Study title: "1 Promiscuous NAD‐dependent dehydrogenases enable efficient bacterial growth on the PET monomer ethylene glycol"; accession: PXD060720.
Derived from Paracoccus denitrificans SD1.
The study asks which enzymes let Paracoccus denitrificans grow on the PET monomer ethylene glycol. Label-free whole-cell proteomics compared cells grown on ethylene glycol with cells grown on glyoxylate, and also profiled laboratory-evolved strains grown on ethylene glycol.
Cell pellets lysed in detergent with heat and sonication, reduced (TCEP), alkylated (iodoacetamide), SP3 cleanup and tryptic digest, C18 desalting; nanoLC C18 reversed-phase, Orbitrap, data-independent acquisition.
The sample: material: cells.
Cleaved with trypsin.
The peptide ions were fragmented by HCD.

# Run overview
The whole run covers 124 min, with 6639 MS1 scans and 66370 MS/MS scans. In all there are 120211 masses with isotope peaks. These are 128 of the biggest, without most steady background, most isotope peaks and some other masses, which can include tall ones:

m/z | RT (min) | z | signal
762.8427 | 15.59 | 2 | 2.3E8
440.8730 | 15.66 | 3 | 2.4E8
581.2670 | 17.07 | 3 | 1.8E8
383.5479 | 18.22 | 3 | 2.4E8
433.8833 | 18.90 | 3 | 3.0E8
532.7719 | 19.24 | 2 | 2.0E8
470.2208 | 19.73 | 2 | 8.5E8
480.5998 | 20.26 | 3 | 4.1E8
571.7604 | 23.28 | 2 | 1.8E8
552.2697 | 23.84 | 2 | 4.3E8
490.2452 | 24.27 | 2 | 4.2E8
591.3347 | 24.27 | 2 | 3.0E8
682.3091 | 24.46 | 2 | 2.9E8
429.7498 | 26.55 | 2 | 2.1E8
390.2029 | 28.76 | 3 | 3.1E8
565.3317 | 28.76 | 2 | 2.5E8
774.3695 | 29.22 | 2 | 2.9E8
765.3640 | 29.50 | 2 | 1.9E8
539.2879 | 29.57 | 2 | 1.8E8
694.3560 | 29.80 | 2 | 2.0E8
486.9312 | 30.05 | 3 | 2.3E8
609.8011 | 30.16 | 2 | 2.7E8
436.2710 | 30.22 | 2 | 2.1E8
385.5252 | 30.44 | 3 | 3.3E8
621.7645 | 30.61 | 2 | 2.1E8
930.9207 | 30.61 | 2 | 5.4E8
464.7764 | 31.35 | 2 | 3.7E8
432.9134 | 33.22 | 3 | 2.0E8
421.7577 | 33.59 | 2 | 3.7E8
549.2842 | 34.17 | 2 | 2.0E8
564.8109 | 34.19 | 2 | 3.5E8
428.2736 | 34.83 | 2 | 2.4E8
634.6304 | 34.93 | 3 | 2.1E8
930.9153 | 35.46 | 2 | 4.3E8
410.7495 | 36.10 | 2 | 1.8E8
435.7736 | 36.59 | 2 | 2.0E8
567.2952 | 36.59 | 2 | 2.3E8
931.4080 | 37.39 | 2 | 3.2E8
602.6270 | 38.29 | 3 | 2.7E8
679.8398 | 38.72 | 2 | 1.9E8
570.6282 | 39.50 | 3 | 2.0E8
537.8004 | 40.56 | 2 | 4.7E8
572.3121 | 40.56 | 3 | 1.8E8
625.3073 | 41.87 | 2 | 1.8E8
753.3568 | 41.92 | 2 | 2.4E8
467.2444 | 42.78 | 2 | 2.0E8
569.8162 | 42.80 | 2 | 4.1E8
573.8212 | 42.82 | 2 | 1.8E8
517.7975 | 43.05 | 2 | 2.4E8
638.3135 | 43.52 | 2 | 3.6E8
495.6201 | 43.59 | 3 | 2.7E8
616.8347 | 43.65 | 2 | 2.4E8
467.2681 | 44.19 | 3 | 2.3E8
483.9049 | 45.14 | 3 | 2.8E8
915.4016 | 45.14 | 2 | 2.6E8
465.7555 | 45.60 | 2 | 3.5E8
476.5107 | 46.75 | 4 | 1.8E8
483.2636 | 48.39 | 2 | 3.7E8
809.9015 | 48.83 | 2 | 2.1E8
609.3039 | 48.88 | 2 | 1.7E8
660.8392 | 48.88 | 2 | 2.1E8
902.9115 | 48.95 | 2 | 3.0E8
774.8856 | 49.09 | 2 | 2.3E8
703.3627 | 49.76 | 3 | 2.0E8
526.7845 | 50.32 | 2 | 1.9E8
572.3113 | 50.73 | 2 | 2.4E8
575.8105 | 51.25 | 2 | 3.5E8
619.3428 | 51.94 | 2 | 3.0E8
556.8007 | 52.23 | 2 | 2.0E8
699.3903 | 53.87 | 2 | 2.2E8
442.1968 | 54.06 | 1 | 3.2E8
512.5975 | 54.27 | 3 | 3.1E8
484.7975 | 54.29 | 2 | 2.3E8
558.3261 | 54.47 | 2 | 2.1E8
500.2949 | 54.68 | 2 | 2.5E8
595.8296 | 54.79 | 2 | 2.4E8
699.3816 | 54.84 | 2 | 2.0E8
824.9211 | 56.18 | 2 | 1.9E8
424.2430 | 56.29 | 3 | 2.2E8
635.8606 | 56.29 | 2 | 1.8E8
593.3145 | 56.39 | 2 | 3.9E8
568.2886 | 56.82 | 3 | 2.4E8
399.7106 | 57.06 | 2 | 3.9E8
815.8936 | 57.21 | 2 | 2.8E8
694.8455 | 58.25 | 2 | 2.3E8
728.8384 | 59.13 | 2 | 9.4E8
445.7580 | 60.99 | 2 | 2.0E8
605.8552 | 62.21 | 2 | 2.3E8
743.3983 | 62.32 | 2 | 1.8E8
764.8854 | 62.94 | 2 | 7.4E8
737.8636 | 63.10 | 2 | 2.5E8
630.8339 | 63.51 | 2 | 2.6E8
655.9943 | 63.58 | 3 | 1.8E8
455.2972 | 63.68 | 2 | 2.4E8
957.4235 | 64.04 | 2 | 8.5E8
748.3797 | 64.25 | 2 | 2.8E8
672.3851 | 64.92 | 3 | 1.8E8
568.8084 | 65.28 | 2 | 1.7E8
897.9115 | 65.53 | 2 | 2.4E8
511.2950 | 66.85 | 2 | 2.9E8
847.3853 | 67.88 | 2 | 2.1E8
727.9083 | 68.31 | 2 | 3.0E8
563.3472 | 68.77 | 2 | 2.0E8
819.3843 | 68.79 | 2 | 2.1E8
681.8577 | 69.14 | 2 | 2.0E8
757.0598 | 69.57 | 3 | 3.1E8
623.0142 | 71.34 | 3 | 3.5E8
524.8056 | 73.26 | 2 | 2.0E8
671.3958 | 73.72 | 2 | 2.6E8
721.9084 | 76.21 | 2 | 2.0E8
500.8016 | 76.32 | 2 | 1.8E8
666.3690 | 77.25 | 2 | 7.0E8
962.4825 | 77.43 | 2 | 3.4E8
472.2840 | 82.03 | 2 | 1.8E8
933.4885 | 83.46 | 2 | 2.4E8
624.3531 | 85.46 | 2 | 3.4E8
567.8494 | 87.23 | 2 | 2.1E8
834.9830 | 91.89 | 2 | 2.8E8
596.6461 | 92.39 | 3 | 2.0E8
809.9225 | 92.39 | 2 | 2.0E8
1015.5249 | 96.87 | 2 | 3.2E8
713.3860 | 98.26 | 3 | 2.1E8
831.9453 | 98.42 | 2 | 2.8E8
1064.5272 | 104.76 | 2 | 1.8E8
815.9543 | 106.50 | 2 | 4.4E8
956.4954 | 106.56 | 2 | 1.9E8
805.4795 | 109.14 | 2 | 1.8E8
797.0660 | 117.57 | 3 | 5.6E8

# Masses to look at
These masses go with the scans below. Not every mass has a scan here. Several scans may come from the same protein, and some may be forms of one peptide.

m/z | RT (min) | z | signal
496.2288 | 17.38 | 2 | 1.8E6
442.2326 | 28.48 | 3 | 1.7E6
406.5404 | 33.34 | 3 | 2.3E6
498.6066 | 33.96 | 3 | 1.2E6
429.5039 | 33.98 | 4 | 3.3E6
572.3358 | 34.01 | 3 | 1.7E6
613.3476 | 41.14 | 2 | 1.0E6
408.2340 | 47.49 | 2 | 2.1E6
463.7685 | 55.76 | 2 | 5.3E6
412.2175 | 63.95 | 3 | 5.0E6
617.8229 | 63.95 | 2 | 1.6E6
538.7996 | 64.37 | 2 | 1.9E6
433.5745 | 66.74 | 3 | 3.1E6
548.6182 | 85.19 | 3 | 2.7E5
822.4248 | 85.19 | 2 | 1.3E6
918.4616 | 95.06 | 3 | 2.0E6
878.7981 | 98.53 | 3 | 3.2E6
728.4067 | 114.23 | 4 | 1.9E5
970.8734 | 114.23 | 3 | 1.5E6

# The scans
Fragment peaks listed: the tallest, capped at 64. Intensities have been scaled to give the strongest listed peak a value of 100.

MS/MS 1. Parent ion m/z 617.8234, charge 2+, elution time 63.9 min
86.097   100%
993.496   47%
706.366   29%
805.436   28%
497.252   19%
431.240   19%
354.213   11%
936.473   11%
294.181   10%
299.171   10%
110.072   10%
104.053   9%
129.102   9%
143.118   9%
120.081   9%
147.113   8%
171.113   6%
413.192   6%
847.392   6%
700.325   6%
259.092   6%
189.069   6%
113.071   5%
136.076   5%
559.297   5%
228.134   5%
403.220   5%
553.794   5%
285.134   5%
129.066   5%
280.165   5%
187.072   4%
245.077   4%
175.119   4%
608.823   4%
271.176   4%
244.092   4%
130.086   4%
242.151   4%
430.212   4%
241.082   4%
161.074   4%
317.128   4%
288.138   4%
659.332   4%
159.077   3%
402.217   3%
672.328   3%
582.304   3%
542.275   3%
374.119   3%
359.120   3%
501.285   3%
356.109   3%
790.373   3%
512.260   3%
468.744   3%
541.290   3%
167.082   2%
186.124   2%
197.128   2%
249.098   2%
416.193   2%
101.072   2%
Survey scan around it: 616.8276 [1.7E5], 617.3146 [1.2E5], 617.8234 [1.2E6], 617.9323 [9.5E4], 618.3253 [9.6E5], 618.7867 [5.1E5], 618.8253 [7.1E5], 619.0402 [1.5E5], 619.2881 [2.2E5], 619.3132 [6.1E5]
Fragment matches: 86.097 = Imm-L/I | 101.072 = a_2 | 104.053 = Imm-M | 110.072 = Imm-H | 120.081 = Imm-F | 129.066 = b_2 | 129.102 = y_1-H2O | 130.086 = y_1-NH3 | 143.118 = internal-GI-CO | 147.113 = y_1 | 161.074 = internal-GM-CO | 171.113 = internal-GI | 189.069 = internal-GM | 228.134 = internal-GIG | 242.151 = b_3 | 271.176 = a_4 | 285.134 = internal-HF | 288.138 = internal-GMV | 294.181 = y_2 | 299.171 = b_4 | 402.217 = a_5 | 403.220 = y_6++ | 413.192 = internal-FQH | 430.212 = b_5 | 431.240 = y_3 | 468.744 = y_7++ | 497.252 = y_8++ | 512.260 = internal-VFQH | 541.290 = y_4-H2O | 542.275 = y_4-NH3 | 553.794 = y_9++ | 559.297 = y_4 | 582.304 = y_10++ | 608.823 = prec-H2O++ | 706.366 = y_5 | 805.436 = y_6 | 936.473 = y_7 | 993.496 = y_8
Peptide call: AGIGMVFQHFK
Assignment confidence: 99%
Other contenders: none

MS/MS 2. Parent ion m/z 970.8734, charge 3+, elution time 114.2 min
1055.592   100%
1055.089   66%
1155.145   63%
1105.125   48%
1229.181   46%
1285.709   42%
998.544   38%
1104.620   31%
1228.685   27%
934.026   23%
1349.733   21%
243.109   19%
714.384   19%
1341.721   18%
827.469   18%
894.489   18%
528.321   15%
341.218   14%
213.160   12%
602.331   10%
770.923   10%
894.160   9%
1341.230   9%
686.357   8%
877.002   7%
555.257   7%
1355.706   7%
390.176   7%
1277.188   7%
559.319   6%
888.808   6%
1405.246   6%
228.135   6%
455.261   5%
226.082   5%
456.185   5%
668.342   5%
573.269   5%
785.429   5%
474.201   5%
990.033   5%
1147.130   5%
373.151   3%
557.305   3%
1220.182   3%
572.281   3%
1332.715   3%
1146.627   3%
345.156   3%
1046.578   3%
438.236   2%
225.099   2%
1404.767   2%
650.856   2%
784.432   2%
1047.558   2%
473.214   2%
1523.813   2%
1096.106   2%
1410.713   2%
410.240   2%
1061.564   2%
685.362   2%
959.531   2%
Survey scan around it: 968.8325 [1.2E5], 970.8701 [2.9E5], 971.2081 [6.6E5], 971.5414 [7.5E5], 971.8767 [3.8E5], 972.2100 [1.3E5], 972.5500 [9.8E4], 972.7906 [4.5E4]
Fragment matches: 213.160 = b_2 | 228.135 = internal-VQ | 243.109 = internal-QN | 341.218 = b_3 | 390.176 = internal-QNF | 438.236 = b_4-NH3 | 455.261 = b_4 | 528.321 = y_10++ | 559.319 = y_5 | 602.331 = b_5 | 685.362 = b_6-H2O | 686.357 = b_6-NH3 | 714.384 = y_14++ | 770.923 = y_15++ | 784.432 = b_7-H2O | 827.469 = y_16++ | 877.002 = y_17++ | 934.026 = y_18++ | 990.033 = y_19-NH3++ | 998.544 = y_19++ | 1046.578 = y_20-NH3++ | 1055.089 = y_20++ | 1055.592 = y_20++ iso1 | 1096.106 = y_21-NH3++ | 1104.620 = y_21++ | 1105.125 = y_21++ iso1 | 1146.627 = y_22-NH3++ | 1147.130 = y_22-NH3++ iso1 | 1155.145 = y_22++ | 1228.685 = y_23++ | 1229.181 = y_23++ iso1 | 1277.188 = y_24-NH3++ | 1285.709 = y_24++ | 1341.230 = y_25-NH3++ | 1341.721 = y_25-NH3++ iso1 | 1349.733 = y_25++ | 1523.813 = y_15-NH3
Peptide call: LVQNFTVLENVILGAEDGGLLRPSLSR
Assignment confidence: 99%
Other contenders: none

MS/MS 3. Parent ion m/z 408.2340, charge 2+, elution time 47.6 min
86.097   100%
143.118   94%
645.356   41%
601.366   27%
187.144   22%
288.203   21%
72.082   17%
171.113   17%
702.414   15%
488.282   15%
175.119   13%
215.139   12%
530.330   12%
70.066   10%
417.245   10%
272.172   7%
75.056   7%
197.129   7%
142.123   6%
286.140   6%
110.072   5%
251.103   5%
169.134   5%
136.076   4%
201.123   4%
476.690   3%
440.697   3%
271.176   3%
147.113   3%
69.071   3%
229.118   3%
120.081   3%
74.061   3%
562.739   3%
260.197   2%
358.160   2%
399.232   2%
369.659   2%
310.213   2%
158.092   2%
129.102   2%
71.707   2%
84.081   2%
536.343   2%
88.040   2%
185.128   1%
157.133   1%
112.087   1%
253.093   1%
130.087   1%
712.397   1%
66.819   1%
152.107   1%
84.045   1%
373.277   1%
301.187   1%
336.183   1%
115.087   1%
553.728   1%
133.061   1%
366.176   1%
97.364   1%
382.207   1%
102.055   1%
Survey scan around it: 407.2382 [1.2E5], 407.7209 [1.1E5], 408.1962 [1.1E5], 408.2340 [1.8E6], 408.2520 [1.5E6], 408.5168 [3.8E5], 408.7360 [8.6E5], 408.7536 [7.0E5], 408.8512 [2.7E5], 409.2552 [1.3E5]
Fragment matches: 84.045 = Imm-E-H2O | 86.097 = Imm-L/I | 88.040 = Imm-D | 102.055 = Imm-E | 112.087 = Imm-R-NH3 | 143.118 = a_2 | 158.092 = y_1-NH3 | 171.113 = b_2 | 175.119 = y_1 | 201.123 = internal-ID-CO | 229.118 = internal-ID | 271.176 = y_2-NH3 | 286.140 = b_3 | 288.203 = y_2 | 358.160 = internal-DLE | 399.232 = y_3-H2O | 417.245 = y_3 | 530.330 = y_4 | 645.356 = y_5
Peptide call: GIDLEIR
Assignment confidence: 98%
Other contenders: none

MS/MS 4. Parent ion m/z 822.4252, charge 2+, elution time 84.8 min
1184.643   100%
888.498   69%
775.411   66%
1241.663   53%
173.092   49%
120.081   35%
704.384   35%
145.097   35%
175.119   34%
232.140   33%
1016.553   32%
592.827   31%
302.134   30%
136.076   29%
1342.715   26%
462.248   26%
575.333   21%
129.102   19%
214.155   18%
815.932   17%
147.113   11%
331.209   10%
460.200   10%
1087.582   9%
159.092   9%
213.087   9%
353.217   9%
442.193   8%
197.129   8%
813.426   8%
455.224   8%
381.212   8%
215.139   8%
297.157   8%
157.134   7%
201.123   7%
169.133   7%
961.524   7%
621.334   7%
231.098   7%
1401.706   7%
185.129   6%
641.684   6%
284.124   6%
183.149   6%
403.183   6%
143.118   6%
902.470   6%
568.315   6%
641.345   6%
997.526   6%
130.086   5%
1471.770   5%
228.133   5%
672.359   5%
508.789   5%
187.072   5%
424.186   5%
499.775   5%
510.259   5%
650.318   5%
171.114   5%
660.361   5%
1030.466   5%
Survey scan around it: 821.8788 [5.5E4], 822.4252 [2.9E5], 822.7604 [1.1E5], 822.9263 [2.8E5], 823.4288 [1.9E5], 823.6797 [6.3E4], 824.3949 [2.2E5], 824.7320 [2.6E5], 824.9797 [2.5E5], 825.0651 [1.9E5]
Fragment matches: 145.097 = a_2 | 157.134 = internal-LA-CO | 173.092 = b_2 | 175.119 = y_1 | 185.129 = internal-LA | 213.087 = internal-ET-H2O | 231.098 = internal-ET | 232.140 = y_2 | 284.124 = b_3-H2O | 297.157 = internal-PAQ | 302.134 = b_3 | 331.209 = y_3 | 403.183 = b_4 | 442.193 = b_5-H2O | 460.200 = b_5 | 462.248 = y_4 | 499.775 = y_9-H2O++ | 508.789 = y_9++ | 575.333 = y_5 | 592.827 = y_11++ | 621.334 = y_12++ | 704.384 = y_6 | 775.411 = y_7 | 813.426 = prec-H2O++ | 888.498 = y_8 | 1016.553 = y_9 | 1087.582 = y_10 | 1184.643 = y_11 | 1241.663 = y_12 | 1342.715 = y_13 | 1471.770 = y_14
Peptide call: TAETGPAQLAELMVGR
Assignment confidence: 99%
Other contenders: none

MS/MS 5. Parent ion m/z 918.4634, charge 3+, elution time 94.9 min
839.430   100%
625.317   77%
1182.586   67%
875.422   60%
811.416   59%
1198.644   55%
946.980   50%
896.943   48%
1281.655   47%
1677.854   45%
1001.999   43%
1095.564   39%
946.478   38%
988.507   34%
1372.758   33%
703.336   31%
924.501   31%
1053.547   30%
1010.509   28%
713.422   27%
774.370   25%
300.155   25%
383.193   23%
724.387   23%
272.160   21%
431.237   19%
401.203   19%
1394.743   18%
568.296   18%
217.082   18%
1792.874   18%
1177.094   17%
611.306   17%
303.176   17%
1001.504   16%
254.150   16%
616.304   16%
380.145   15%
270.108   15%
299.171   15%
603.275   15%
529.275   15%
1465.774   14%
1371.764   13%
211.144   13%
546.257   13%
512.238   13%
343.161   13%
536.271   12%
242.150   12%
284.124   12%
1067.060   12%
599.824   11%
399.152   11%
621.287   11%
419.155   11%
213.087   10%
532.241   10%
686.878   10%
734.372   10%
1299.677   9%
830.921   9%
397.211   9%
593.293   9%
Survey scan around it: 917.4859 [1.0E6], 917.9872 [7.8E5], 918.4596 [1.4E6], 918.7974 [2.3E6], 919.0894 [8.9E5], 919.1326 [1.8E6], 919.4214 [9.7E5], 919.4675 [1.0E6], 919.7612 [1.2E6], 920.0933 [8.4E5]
Fragment matches: 213.087 = internal-DP | 217.082 = internal-SE | 242.150 = internal-LQ | 254.150 = b_3-H2O | 272.160 = b_3 | 284.124 = internal-PDA | 299.171 = internal-GLQ | 300.155 = internal-DAL | 303.176 = y_2 | 343.161 = internal-QVD | 380.145 = internal-SEY | 383.193 = b_4-H2O | 397.211 = y_7-H2O++ | 399.152 = internal-DPDA | 401.203 = b_4 | 431.237 = y_3 | 546.257 = b_5-H2O | 568.296 = y_4 | 593.293 = a_6 | 603.275 = b_6-H2O | 621.287 = b_6 | 625.317 = y_5 | 724.387 = y_6 | 734.372 = b_7 | 811.416 = y_7 | 830.921 = y_15-NH3++ | 839.430 = y_15++ | 896.943 = y_16++ | 924.501 = y_8 | 946.478 = y_17++ | 946.980 = y_17++ iso1 | 1001.504 = y_18-H2O++ | 1001.999 = y_18-NH3++ | 1010.509 = y_18++ | 1053.547 = y_9 | 1067.060 = y_19++ | 1095.564 = y_20++ | 1177.094 = y_21++ | 1182.586 = y_10 | 1281.655 = y_11 | 1394.743 = y_12 | 1465.774 = y_13 | 1677.854 = y_15 | 1792.874 = y_16
Peptide call: LASEYGLQVDPDALVEELSVGHQQR
Assignment confidence: 99%
Other contenders: none
Likely co-fragmented peptide: DAMWDQGFTEFQTPIITASSPEGAR (3+, m/z 919.09): 529.275 = y_5 | 616.304 = y_6 | 703.336 = y_7 | 774.370 = y_8 | 875.422 = y_9 | 988.507 = y_10 | 1198.644 = y_12

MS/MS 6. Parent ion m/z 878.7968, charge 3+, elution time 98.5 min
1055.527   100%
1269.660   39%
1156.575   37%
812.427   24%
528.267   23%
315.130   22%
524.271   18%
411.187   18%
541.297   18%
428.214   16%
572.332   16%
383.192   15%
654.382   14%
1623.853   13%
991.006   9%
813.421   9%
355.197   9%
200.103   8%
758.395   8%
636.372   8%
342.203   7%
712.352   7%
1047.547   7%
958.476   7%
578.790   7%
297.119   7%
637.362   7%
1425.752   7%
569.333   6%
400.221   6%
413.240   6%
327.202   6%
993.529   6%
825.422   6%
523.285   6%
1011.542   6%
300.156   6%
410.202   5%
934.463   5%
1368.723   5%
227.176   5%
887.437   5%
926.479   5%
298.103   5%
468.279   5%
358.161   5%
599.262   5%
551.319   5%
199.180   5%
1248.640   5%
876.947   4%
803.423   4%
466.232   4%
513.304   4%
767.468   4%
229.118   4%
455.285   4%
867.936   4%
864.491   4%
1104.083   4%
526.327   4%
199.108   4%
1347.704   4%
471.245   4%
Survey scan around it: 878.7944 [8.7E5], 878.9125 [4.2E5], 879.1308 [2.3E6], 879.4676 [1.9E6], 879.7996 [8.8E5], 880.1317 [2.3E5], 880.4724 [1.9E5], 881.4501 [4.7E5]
Fragment matches: 199.108 = internal-PT | 199.180 = internal-IL-CO | 200.103 = b_2 | 227.176 = internal-IL | 229.118 = internal-DI | 297.119 = b_3-H2O | 298.103 = b_3-NH3 | 300.156 = internal-ADI | 315.130 = b_3 | 342.203 = internal-DIL | 355.197 = internal-PTGV | 358.161 = internal-LDE | 400.221 = a_4 | 410.202 = b_4-H2O | 411.187 = b_4-NH3 | 413.240 = internal-ADIL | 428.214 = b_4 | 455.285 = internal-DILI | 468.279 = internal-PTGVL | 471.245 = internal-ILDE | 513.304 = a_5 | 523.285 = b_5-H2O | 524.271 = b_5-NH3 | 528.267 = y_9++ | 541.297 = b_5 | 569.333 = internal-PTGVLT | 572.332 = y_4 | 578.790 = y_10++ | 636.372 = b_6-H2O | 637.362 = b_6-NH3 | 654.382 = b_6 | 758.395 = y_6 | 767.468 = b_7 | 803.423 = y_15-H2O++ | 812.427 = y_15++ | 864.491 = b_8-H2O | 876.947 = y_16++ | 887.437 = y_7 | 934.463 = y_17++ | 958.476 = y_8 | 991.006 = y_18++ | 993.529 = b_9-H2O | 1011.542 = b_9 | 1047.547 = y_19++ | 1055.527 = y_9 | 1104.083 = y_20++ | 1156.575 = y_10 | 1248.640 = b_12-H2O | 1269.660 = y_11 | 1347.704 = b_13-H2O | 1368.723 = y_12 | 1425.752 = y_13 | 1623.853 = y_15
Peptide call: QADILILDEPTGVLTPAEADHLFR
Assignment confidence: 99%
Other contenders: none

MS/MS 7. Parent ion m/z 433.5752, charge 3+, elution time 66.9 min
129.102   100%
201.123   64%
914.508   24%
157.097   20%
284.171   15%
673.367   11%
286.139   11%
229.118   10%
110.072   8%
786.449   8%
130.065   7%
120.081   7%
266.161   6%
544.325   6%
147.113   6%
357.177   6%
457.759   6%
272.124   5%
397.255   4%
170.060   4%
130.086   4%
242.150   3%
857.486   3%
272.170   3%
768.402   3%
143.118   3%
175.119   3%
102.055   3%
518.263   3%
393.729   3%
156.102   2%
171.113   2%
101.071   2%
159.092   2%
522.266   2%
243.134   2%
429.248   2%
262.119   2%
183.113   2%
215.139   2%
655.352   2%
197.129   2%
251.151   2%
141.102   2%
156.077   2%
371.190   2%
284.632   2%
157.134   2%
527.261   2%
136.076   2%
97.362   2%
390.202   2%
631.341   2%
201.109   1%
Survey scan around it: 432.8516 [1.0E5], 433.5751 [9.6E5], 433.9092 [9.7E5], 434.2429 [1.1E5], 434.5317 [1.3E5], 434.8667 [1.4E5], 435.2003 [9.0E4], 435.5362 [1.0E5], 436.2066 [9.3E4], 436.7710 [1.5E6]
Fragment matches: 102.055 = Imm-E | 110.072 = Imm-H | 120.081 = Imm-F | 129.102 = a_2 | 130.086 = y_1-NH3 | 143.118 = internal-IG-CO | 147.113 = y_1 | 157.097 = b_2 | 171.113 = internal-IG | 201.123 = internal-DI-CO | 215.139 = internal-IE-CO | 229.118 = internal-DI | 242.150 = internal-IGA | 243.134 = internal-IE | 251.151 = internal-IH | 266.161 = y_2-H2O | 272.124 = b_3 | 284.171 = y_2 | 286.139 = internal-DIG | 357.177 = internal-DIGA | 371.190 = internal-GAIE | 390.202 = internal-IEF | 393.729 = y_6++ | 397.255 = y_3 | 429.248 = y_7++ | 457.759 = y_8++ | 527.261 = internal-EFIH | 544.325 = y_4 | 655.352 = y_5-H2O | 673.367 = y_5 | 786.449 = y_6 | 857.486 = y_7 | 914.508 = y_8
Peptide call: GVDIGAIEFIHK
Assignment confidence: 99%
Other contenders: none

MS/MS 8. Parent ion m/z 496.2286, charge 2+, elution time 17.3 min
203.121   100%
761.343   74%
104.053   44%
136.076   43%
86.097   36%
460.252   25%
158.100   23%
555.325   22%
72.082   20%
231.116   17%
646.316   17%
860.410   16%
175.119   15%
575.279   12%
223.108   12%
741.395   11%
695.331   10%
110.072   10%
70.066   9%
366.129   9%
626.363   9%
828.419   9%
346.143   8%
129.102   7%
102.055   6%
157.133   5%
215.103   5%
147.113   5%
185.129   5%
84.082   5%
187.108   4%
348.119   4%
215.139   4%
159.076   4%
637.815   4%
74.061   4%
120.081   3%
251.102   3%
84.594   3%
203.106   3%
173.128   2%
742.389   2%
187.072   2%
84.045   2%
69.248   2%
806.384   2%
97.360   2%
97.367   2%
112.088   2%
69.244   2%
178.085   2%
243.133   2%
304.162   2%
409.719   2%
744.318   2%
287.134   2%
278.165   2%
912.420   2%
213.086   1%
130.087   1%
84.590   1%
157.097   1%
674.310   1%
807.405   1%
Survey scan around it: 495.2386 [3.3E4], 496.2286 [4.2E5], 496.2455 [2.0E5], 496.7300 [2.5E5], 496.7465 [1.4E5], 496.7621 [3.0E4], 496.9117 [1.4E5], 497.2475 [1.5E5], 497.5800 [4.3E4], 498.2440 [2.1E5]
Fragment matches: 72.082 = Imm-V | 84.045 = Imm-E-H2O | 102.055 = Imm-E | 104.053 = Imm-M | 112.088 = Imm-R-NH3 | 129.102 = internal-GV-CO | 157.097 = internal-GV | 159.076 = internal-DA-CO | 175.119 = y_1 | 187.072 = internal-DA | 187.108 = internal-VD-CO | 203.121 = a_2 | 215.103 = internal-VD | 231.116 = b_2 | 287.134 = y_2-NH3 | 304.162 = y_2 | 346.143 = b_3 | 460.252 = y_4 | 575.279 = y_5 | 646.316 = y_6 | 744.318 = y_7-NH3 | 761.343 = y_7 | 860.410 = y_8
Peptide call: MVDADGVER
Assignment confidence: 99%
Other contenders: none

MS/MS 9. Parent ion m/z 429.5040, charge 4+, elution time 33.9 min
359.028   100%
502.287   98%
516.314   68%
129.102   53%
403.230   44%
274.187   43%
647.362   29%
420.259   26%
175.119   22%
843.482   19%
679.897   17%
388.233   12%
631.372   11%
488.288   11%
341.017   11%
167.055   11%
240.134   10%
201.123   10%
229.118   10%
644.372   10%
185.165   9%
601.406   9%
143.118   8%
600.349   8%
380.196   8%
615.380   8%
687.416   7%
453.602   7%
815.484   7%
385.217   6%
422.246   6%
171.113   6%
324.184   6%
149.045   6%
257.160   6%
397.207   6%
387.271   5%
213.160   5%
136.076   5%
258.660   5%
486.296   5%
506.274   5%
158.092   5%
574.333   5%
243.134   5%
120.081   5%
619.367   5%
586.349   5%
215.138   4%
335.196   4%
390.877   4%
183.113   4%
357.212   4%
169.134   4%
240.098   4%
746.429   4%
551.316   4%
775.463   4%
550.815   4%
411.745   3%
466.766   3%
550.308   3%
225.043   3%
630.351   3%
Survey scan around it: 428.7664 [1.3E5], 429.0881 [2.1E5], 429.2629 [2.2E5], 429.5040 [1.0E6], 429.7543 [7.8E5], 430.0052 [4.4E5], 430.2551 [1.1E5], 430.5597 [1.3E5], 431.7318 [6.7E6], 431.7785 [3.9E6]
Fragment matches: 158.092 = y_1-NH3 | 175.119 = y_1 | 185.165 = internal-VL-CO | 201.123 = a_2 | 213.160 = internal-VL | 215.138 = internal-LE-CO | 229.118 = b_2 | 243.134 = internal-LE | 257.160 = y_2-NH3 | 258.660 = y_4++ | 274.187 = y_2 | 335.196 = b_10+++ | 357.212 = b_3 | 385.217 = y_3-H2O | 403.230 = y_3 | 411.745 = y_8-H2O++ | 453.602 = y_13+++ | 466.766 = b_9++ | 502.287 = b_10++ | 516.314 = y_4 | 550.308 = internal-PARPGA | 550.815 = b_11++ | 551.316 = b_5 | 574.333 = y_11-NH3++ | 600.349 = b_12++ | 615.380 = y_5 | 631.372 = y_12++ | 679.897 = y_13++
Peptide call: VEKPPARPGAPVLEVR
Assignment confidence: 99%
Other contenders: none

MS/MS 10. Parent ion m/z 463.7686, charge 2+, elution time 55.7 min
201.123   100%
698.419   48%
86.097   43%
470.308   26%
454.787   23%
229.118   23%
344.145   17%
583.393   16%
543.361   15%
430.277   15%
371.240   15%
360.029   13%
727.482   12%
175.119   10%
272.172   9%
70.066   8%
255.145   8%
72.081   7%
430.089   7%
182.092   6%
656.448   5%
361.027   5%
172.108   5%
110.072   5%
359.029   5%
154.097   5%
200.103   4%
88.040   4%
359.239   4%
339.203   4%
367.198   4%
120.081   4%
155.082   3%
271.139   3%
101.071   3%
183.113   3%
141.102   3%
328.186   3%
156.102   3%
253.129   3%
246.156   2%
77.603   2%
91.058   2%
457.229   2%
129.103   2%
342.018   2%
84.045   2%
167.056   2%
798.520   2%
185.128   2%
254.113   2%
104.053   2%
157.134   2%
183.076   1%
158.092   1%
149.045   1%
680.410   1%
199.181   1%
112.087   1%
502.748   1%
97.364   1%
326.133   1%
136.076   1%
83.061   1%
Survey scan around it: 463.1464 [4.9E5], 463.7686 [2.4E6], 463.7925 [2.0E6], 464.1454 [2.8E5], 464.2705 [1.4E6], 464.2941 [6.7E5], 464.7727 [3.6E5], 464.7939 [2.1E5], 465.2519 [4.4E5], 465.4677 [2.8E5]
Fragment matches: 70.066 = Imm-P | 72.081 = Imm-V | 86.097 = Imm-L/I | 88.040 = a_1 | 112.087 = Imm-R-NH3 | 158.092 = y_1-NH3 | 175.119 = y_1 | 201.123 = a_2 | 229.118 = b_2 | 255.145 = y_2-NH3 | 272.172 = y_2 | 326.133 = b_3-H2O | 328.186 = internal-DLV | 344.145 = b_3 | 371.240 = y_3 | 457.229 = b_4 | 470.308 = y_4 | 583.393 = y_5 | 680.410 = y_6-H2O | 698.419 = y_6
Peptide call: DIDLVVPR
Assignment confidence: 99%
Other contenders: none
Likely co-fragmented peptide: QAALLALAR (2+, m/z 463.79): 200.103 = b_2 | 246.156 = y_2 | 271.139 = b_3 | 359.239 = y_3 | 430.277 = y_4 | 543.361 = y_5 | 656.448 = y_6 | 727.482 = y_7 | 798.520 = y_8

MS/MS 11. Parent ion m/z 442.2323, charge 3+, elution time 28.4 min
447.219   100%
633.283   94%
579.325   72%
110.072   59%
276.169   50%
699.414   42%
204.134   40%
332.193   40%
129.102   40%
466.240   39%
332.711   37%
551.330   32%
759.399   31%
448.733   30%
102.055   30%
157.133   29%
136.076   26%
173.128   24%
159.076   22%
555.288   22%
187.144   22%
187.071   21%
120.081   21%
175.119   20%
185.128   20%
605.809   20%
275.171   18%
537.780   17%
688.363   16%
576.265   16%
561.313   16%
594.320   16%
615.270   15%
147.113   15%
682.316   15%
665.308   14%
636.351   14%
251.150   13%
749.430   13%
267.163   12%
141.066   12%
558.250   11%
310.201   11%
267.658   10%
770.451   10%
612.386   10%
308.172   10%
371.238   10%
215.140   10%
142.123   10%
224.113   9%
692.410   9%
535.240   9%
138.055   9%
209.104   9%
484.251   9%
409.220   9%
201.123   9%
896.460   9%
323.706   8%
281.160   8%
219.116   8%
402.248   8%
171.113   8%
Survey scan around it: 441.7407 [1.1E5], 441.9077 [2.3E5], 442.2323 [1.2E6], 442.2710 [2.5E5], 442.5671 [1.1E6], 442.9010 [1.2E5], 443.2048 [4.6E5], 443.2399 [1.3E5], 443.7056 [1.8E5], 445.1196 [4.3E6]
Fragment matches: 102.055 = Imm-E | 110.072 = Imm-H | 129.102 = y_1-H2O | 141.066 = b_2-H2O | 147.113 = y_1 | 159.076 = b_2 | 171.113 = internal-GI | 187.071 = internal-GE | 187.144 = internal-TI-CO | 204.134 = y_2 | 215.140 = internal-TI | 224.113 = y_5++ | 251.150 = internal-IH | 275.171 = y_3 | 281.160 = b_6-H2O++ | 308.172 = internal-IHG | 332.193 = y_4 | 409.220 = b_4 | 447.219 = y_5 | 466.240 = b_5 | 551.330 = a_6 | 558.250 = y_6-H2O | 561.313 = b_6-H2O | 576.265 = y_6 | 579.325 = b_6 | 615.270 = y_7-H2O | 633.283 = y_7 | 692.410 = b_7 | 749.430 = b_8
Peptide call: GTIHGIIGEN[Deamidated]GAGK
Assignment confidence: 99%
Other contenders: none

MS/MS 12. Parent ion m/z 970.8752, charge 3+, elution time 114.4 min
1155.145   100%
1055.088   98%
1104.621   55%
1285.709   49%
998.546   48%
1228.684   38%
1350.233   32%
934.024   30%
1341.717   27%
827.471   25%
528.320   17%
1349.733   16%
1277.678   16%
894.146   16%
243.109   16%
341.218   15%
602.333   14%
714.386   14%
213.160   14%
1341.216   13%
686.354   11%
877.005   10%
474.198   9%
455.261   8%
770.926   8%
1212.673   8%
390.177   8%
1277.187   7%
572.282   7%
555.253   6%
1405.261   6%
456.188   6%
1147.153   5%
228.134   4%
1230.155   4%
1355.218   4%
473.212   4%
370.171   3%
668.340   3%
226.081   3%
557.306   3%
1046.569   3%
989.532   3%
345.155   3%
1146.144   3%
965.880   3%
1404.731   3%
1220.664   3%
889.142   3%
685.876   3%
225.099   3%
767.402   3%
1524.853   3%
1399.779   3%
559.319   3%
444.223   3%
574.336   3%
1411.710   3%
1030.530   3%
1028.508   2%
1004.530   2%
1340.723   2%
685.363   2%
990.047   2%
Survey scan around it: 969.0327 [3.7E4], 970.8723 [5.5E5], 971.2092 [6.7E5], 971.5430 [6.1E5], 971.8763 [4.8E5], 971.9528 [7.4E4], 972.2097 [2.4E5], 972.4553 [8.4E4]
Same precursor as scan 2 and at about the same time. The peaks in common include that scan's y_18++, y_19++, y_20++, y_21++, y_22++, y_23++, y_24++ and y_25++.
Fragment matches: 213.160 = b_2 | 228.134 = internal-VQ | 243.109 = internal-QN | 341.218 = b_3 | 390.177 = internal-QNF | 455.261 = b_4 | 528.320 = y_10++ | 559.319 = y_5 | 574.336 = a_5 | 602.333 = b_5 | 685.363 = b_6-H2O | 685.876 = y_13++ | 686.354 = b_6-NH3 | 714.386 = y_14++ | 770.926 = y_15++ | 827.471 = y_16++ | 877.005 = y_17++ | 934.024 = y_18++ | 989.532 = y_19-H2O++ | 990.047 = y_19-NH3++ | 998.546 = y_19++ | 1046.569 = y_20-NH3++ | 1055.088 = y_20++ | 1104.621 = y_21++ | 1146.144 = y_22-H2O++ | 1155.145 = y_22++ | 1228.684 = y_23++ | 1277.187 = y_24-NH3++ | 1277.678 = y_24-NH3++ iso1 | 1285.709 = y_24++ | 1340.723 = y_25-H2O++ | 1341.216 = y_25-NH3++ | 1341.717 = y_25-NH3++ iso1 | 1349.733 = y_25++ | 1350.233 = y_25++ iso1
Peptide call: LVQNFTVLENVILGAEDGGLLRPSLSR
Assignment confidence: 99%
Other contenders: none

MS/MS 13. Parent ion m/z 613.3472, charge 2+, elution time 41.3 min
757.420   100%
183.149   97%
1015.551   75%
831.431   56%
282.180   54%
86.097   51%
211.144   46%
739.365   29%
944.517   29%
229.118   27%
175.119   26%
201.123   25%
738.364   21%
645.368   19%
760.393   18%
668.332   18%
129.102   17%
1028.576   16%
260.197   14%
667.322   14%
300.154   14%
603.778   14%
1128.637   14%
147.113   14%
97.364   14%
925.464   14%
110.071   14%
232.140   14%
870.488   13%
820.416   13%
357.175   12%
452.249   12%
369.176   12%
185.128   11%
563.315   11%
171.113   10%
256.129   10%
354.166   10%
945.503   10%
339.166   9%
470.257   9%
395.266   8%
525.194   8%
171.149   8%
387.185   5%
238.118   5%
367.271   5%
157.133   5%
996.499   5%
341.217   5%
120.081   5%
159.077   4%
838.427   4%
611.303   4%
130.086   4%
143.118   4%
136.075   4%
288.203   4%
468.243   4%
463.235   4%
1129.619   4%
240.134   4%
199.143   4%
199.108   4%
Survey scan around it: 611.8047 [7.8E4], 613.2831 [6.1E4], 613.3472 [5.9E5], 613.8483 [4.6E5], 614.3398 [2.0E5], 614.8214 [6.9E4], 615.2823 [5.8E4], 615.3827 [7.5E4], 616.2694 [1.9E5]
Fragment matches: 86.097 = Imm-L/I | 157.133 = internal-IA-CO | 175.119 = y_1 | 183.149 = a_2 | 185.128 = internal-IA | 211.144 = b_2 | 282.180 = b_3 | 288.203 = y_2 | 300.154 = internal-IAD | 367.271 = a_4 | 387.185 = internal-IADS | 395.266 = b_4 | 563.315 = b_6-H2O | 645.368 = y_6 | 760.393 = y_7 | 831.431 = y_8 | 944.517 = y_9 | 1015.551 = y_10 | 1128.637 = y_11
Peptide call: PIAIADSQAAIR
Assignment confidence: 99%
Other contenders: none

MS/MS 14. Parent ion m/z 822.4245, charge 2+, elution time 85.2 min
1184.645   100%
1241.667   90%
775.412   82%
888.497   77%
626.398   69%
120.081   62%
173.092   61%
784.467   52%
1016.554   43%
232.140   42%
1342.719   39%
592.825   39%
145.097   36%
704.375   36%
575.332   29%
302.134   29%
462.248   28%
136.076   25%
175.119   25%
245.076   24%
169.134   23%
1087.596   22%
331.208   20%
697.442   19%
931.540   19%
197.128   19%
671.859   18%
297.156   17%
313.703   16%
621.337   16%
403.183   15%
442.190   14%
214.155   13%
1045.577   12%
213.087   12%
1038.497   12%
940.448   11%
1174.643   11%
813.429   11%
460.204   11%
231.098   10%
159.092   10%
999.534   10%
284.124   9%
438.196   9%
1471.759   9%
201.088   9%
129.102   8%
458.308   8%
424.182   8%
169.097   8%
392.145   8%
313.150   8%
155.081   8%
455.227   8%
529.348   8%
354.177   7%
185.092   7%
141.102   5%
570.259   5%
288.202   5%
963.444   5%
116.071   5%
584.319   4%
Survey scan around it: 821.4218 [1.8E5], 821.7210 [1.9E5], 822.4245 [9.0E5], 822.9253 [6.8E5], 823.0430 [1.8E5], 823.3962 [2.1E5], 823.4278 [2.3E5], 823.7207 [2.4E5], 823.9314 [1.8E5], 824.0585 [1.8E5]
Same precursor as scan 4 and at about the same time. Shared peaks include that scan's y_9, y_10, y_11, y_11++, y_12, y_12++, y_13 and y_14.
Fragment matches: 141.102 = internal-PA-CO | 145.097 = a_2 | 155.081 = b_2-H2O | 169.097 = internal-PA | 173.092 = b_2 | 175.119 = y_1 | 201.088 = internal-AE | 213.087 = internal-ET-H2O | 231.098 = internal-ET | 232.140 = y_2 | 284.124 = b_3-H2O | 297.156 = internal-PAQ | 302.134 = b_3 | 331.208 = y_3 | 354.177 = internal-GPAQ | 403.183 = b_4 | 442.190 = b_5-H2O | 460.204 = b_5 | 462.248 = y_4 | 575.332 = y_5 | 592.825 = y_11++ | 621.337 = y_12++ | 671.859 = y_13++ | 704.375 = y_6 | 775.412 = y_7 | 888.497 = y_8 | 999.534 = y_9-NH3 | 1016.554 = y_9 | 1087.596 = y_10 | 1184.645 = y_11 | 1241.667 = y_12 | 1342.719 = y_13 | 1471.759 = y_14
Peptide call: TAETGPAQLAELMVGR
Assignment confidence: 99%
Other contenders: none

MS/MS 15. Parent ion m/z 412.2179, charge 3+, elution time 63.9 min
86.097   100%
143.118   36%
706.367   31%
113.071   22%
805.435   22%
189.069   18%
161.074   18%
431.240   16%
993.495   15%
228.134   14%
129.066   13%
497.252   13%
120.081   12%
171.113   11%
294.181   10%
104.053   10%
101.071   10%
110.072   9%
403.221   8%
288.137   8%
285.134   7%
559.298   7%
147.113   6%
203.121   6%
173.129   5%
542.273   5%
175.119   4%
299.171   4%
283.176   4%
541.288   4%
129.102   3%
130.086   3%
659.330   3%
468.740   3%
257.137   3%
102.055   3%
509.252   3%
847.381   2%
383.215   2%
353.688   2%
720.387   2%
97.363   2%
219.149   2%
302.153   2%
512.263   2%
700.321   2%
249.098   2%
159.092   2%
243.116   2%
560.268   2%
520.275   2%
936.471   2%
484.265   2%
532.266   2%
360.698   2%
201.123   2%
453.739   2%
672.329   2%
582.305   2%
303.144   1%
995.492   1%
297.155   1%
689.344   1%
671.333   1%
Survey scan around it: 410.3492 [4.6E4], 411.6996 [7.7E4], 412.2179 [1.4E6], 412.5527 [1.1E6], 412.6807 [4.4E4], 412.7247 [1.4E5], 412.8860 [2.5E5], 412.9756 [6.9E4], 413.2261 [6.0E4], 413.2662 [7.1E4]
The same neutral mass as scan 1, at another charge and at about the same time. Recurring here: scan 1's y_5, y_6, y_6++, y_7, y_7++, y_8, y_8++ and y_10++.
Fragment matches: 86.097 = Imm-L/I | 101.071 = a_2 | 104.053 = Imm-M | 110.072 = Imm-H | 120.081 = Imm-F | 129.066 = b_2 | 129.102 = y_1-H2O | 130.086 = y_1-NH3 | 143.118 = internal-GI-CO | 147.113 = y_1 | 161.074 = internal-GM-CO | 171.113 = internal-GI | 189.069 = internal-GM | 228.134 = internal-GIG | 257.137 = internal-HF-CO | 285.134 = internal-HF | 288.137 = internal-GMV | 294.181 = y_2 | 299.171 = b_4 | 302.153 = internal-IGM | 353.688 = y_5++ | 403.221 = y_6++ | 431.240 = y_3 | 468.740 = y_7++ | 497.252 = y_8++ | 512.263 = internal-VFQH | 541.288 = y_4-H2O | 542.273 = y_4-NH3 | 559.298 = y_4 | 582.305 = y_10++ | 689.344 = y_5-NH3 | 706.367 = y_5 | 805.435 = y_6 | 936.471 = y_7 | 993.495 = y_8
Peptide call: AGIGMVFQHFK
Assignment confidence: 99%
Other contenders: none

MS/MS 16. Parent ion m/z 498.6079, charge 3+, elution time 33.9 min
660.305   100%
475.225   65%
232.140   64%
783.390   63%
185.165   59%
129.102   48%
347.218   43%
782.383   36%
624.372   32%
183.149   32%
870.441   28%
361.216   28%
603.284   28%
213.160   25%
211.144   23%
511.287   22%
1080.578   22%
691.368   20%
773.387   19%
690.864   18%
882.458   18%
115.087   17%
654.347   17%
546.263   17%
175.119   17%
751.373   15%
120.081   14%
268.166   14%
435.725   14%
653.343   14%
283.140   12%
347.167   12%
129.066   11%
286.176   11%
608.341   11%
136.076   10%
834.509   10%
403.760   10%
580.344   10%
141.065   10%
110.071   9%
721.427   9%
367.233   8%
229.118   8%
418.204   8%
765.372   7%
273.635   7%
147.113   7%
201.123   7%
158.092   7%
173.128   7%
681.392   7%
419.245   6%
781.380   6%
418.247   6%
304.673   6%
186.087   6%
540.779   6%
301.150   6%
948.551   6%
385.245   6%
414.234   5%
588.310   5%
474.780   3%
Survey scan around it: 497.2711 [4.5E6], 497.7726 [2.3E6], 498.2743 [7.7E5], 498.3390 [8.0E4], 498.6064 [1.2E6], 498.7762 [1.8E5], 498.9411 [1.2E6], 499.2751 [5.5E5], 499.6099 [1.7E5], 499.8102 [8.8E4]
Fragment matches: 129.066 = internal-GA | 158.092 = y_1-NH3 | 175.119 = y_1 | 183.149 = internal-PL-CO | 186.087 = internal-GGA | 201.123 = a_2 | 211.144 = internal-PL | 229.118 = b_2 | 232.140 = y_2 | 268.166 = internal-PLG | 273.635 = y_6++ | 301.150 = internal-N[Deamidated]GK | 347.167 = y_3 | 361.216 = b_7++ | 414.234 = b_4 | 418.204 = y_4 | 435.725 = y_10++ | 474.780 = b_10++ | 475.225 = y_5 | 511.287 = b_5 | 546.263 = y_6 | 603.284 = y_7 | 624.372 = b_6 | 660.305 = y_8 | 690.864 = y_15++ | 691.368 = y_15++ iso1 | 721.427 = b_7 | 773.387 = y_9 | 834.509 = b_8 | 870.441 = y_10 | 948.551 = b_10 | 1080.578 = y_12
Peptide call: LN[Deamidated]GKPLPLGGAGADGR
Assignment confidence: 99%
Other contenders: none

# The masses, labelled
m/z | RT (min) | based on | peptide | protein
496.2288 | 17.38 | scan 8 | MVDADGVER | Nucleoside ABC transporter ATP-binding protein (A1AZE5)
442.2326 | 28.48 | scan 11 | GTIHGIIGEN[Deamidated]GAGK | Nucleoside ABC transporter ATP-binding protein (A1AZE5)
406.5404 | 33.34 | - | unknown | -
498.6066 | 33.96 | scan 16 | LN[Deamidated]GKPLPLGGAGADGR | Nucleoside ABC transporter ATP-binding protein (A1AZE5)
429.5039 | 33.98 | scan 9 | VEKPPARPGAPVLEVR | Nucleoside ABC transporter ATP-binding protein (A1AZE5)
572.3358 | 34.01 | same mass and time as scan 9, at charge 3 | VEKPPARPGAPVLEVR | Nucleoside ABC transporter ATP-binding protein (A1AZE5)
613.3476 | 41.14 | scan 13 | PIAIADSQAAIR | Nucleoside ABC transporter ATP-binding protein (A1AZE5)
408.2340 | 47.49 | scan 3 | GIDLEIR | Nucleoside ABC transporter ATP-binding protein (A1AZE5)
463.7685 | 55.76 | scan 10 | DIDLVVPR | Nucleoside ABC transporter ATP-binding protein (A1AZE5)
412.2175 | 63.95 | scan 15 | AGIGMVFQHFK | Nucleoside ABC transporter ATP-binding protein (A1AZE5)
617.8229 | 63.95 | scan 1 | AGIGMVFQHFK | Nucleoside ABC transporter ATP-binding protein (A1AZE5)
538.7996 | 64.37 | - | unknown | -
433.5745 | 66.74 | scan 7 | GVDIGAIEFIHK | Nucleoside ABC transporter ATP-binding protein (A1AZE5)
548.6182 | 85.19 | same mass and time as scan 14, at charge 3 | TAETGPAQLAELMVGR | Nucleoside ABC transporter ATP-binding protein (A1AZE5)
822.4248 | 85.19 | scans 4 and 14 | TAETGPAQLAELMVGR | Nucleoside ABC transporter ATP-binding protein (A1AZE5)
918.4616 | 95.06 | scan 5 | LASEYGLQVDPDALVEELSVGHQQR | Nucleoside ABC transporter ATP-binding protein (A1AZE5)
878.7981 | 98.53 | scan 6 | QADILILDEPTGVLTPAEADHLFR | Nucleoside ABC transporter ATP-binding protein (A1AZE5)
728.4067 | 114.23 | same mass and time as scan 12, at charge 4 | LVQNFTVLENVILGAEDGGLLRPSLSR | Nucleoside ABC transporter ATP-binding protein (A1AZE5)
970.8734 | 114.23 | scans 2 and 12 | LVQNFTVLENVILGAEDGGLLRPSLSR | Nucleoside ABC transporter ATP-binding protein (A1AZE5)

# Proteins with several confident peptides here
- Scans 1, 2, 3, 4, 5, 6, 7, 8, 9, 10, 11, 12, 13, 14, 15 and 16: 13 peptides of Nucleoside ABC transporter ATP-binding protein (Pden_0527, A1AZE5). These scans cover residues 30-51, 75-124, 132-156, 166-189, 232-247, 253-268, 272-280, 283-289, 327-342 and 446-457 of its 541 residues.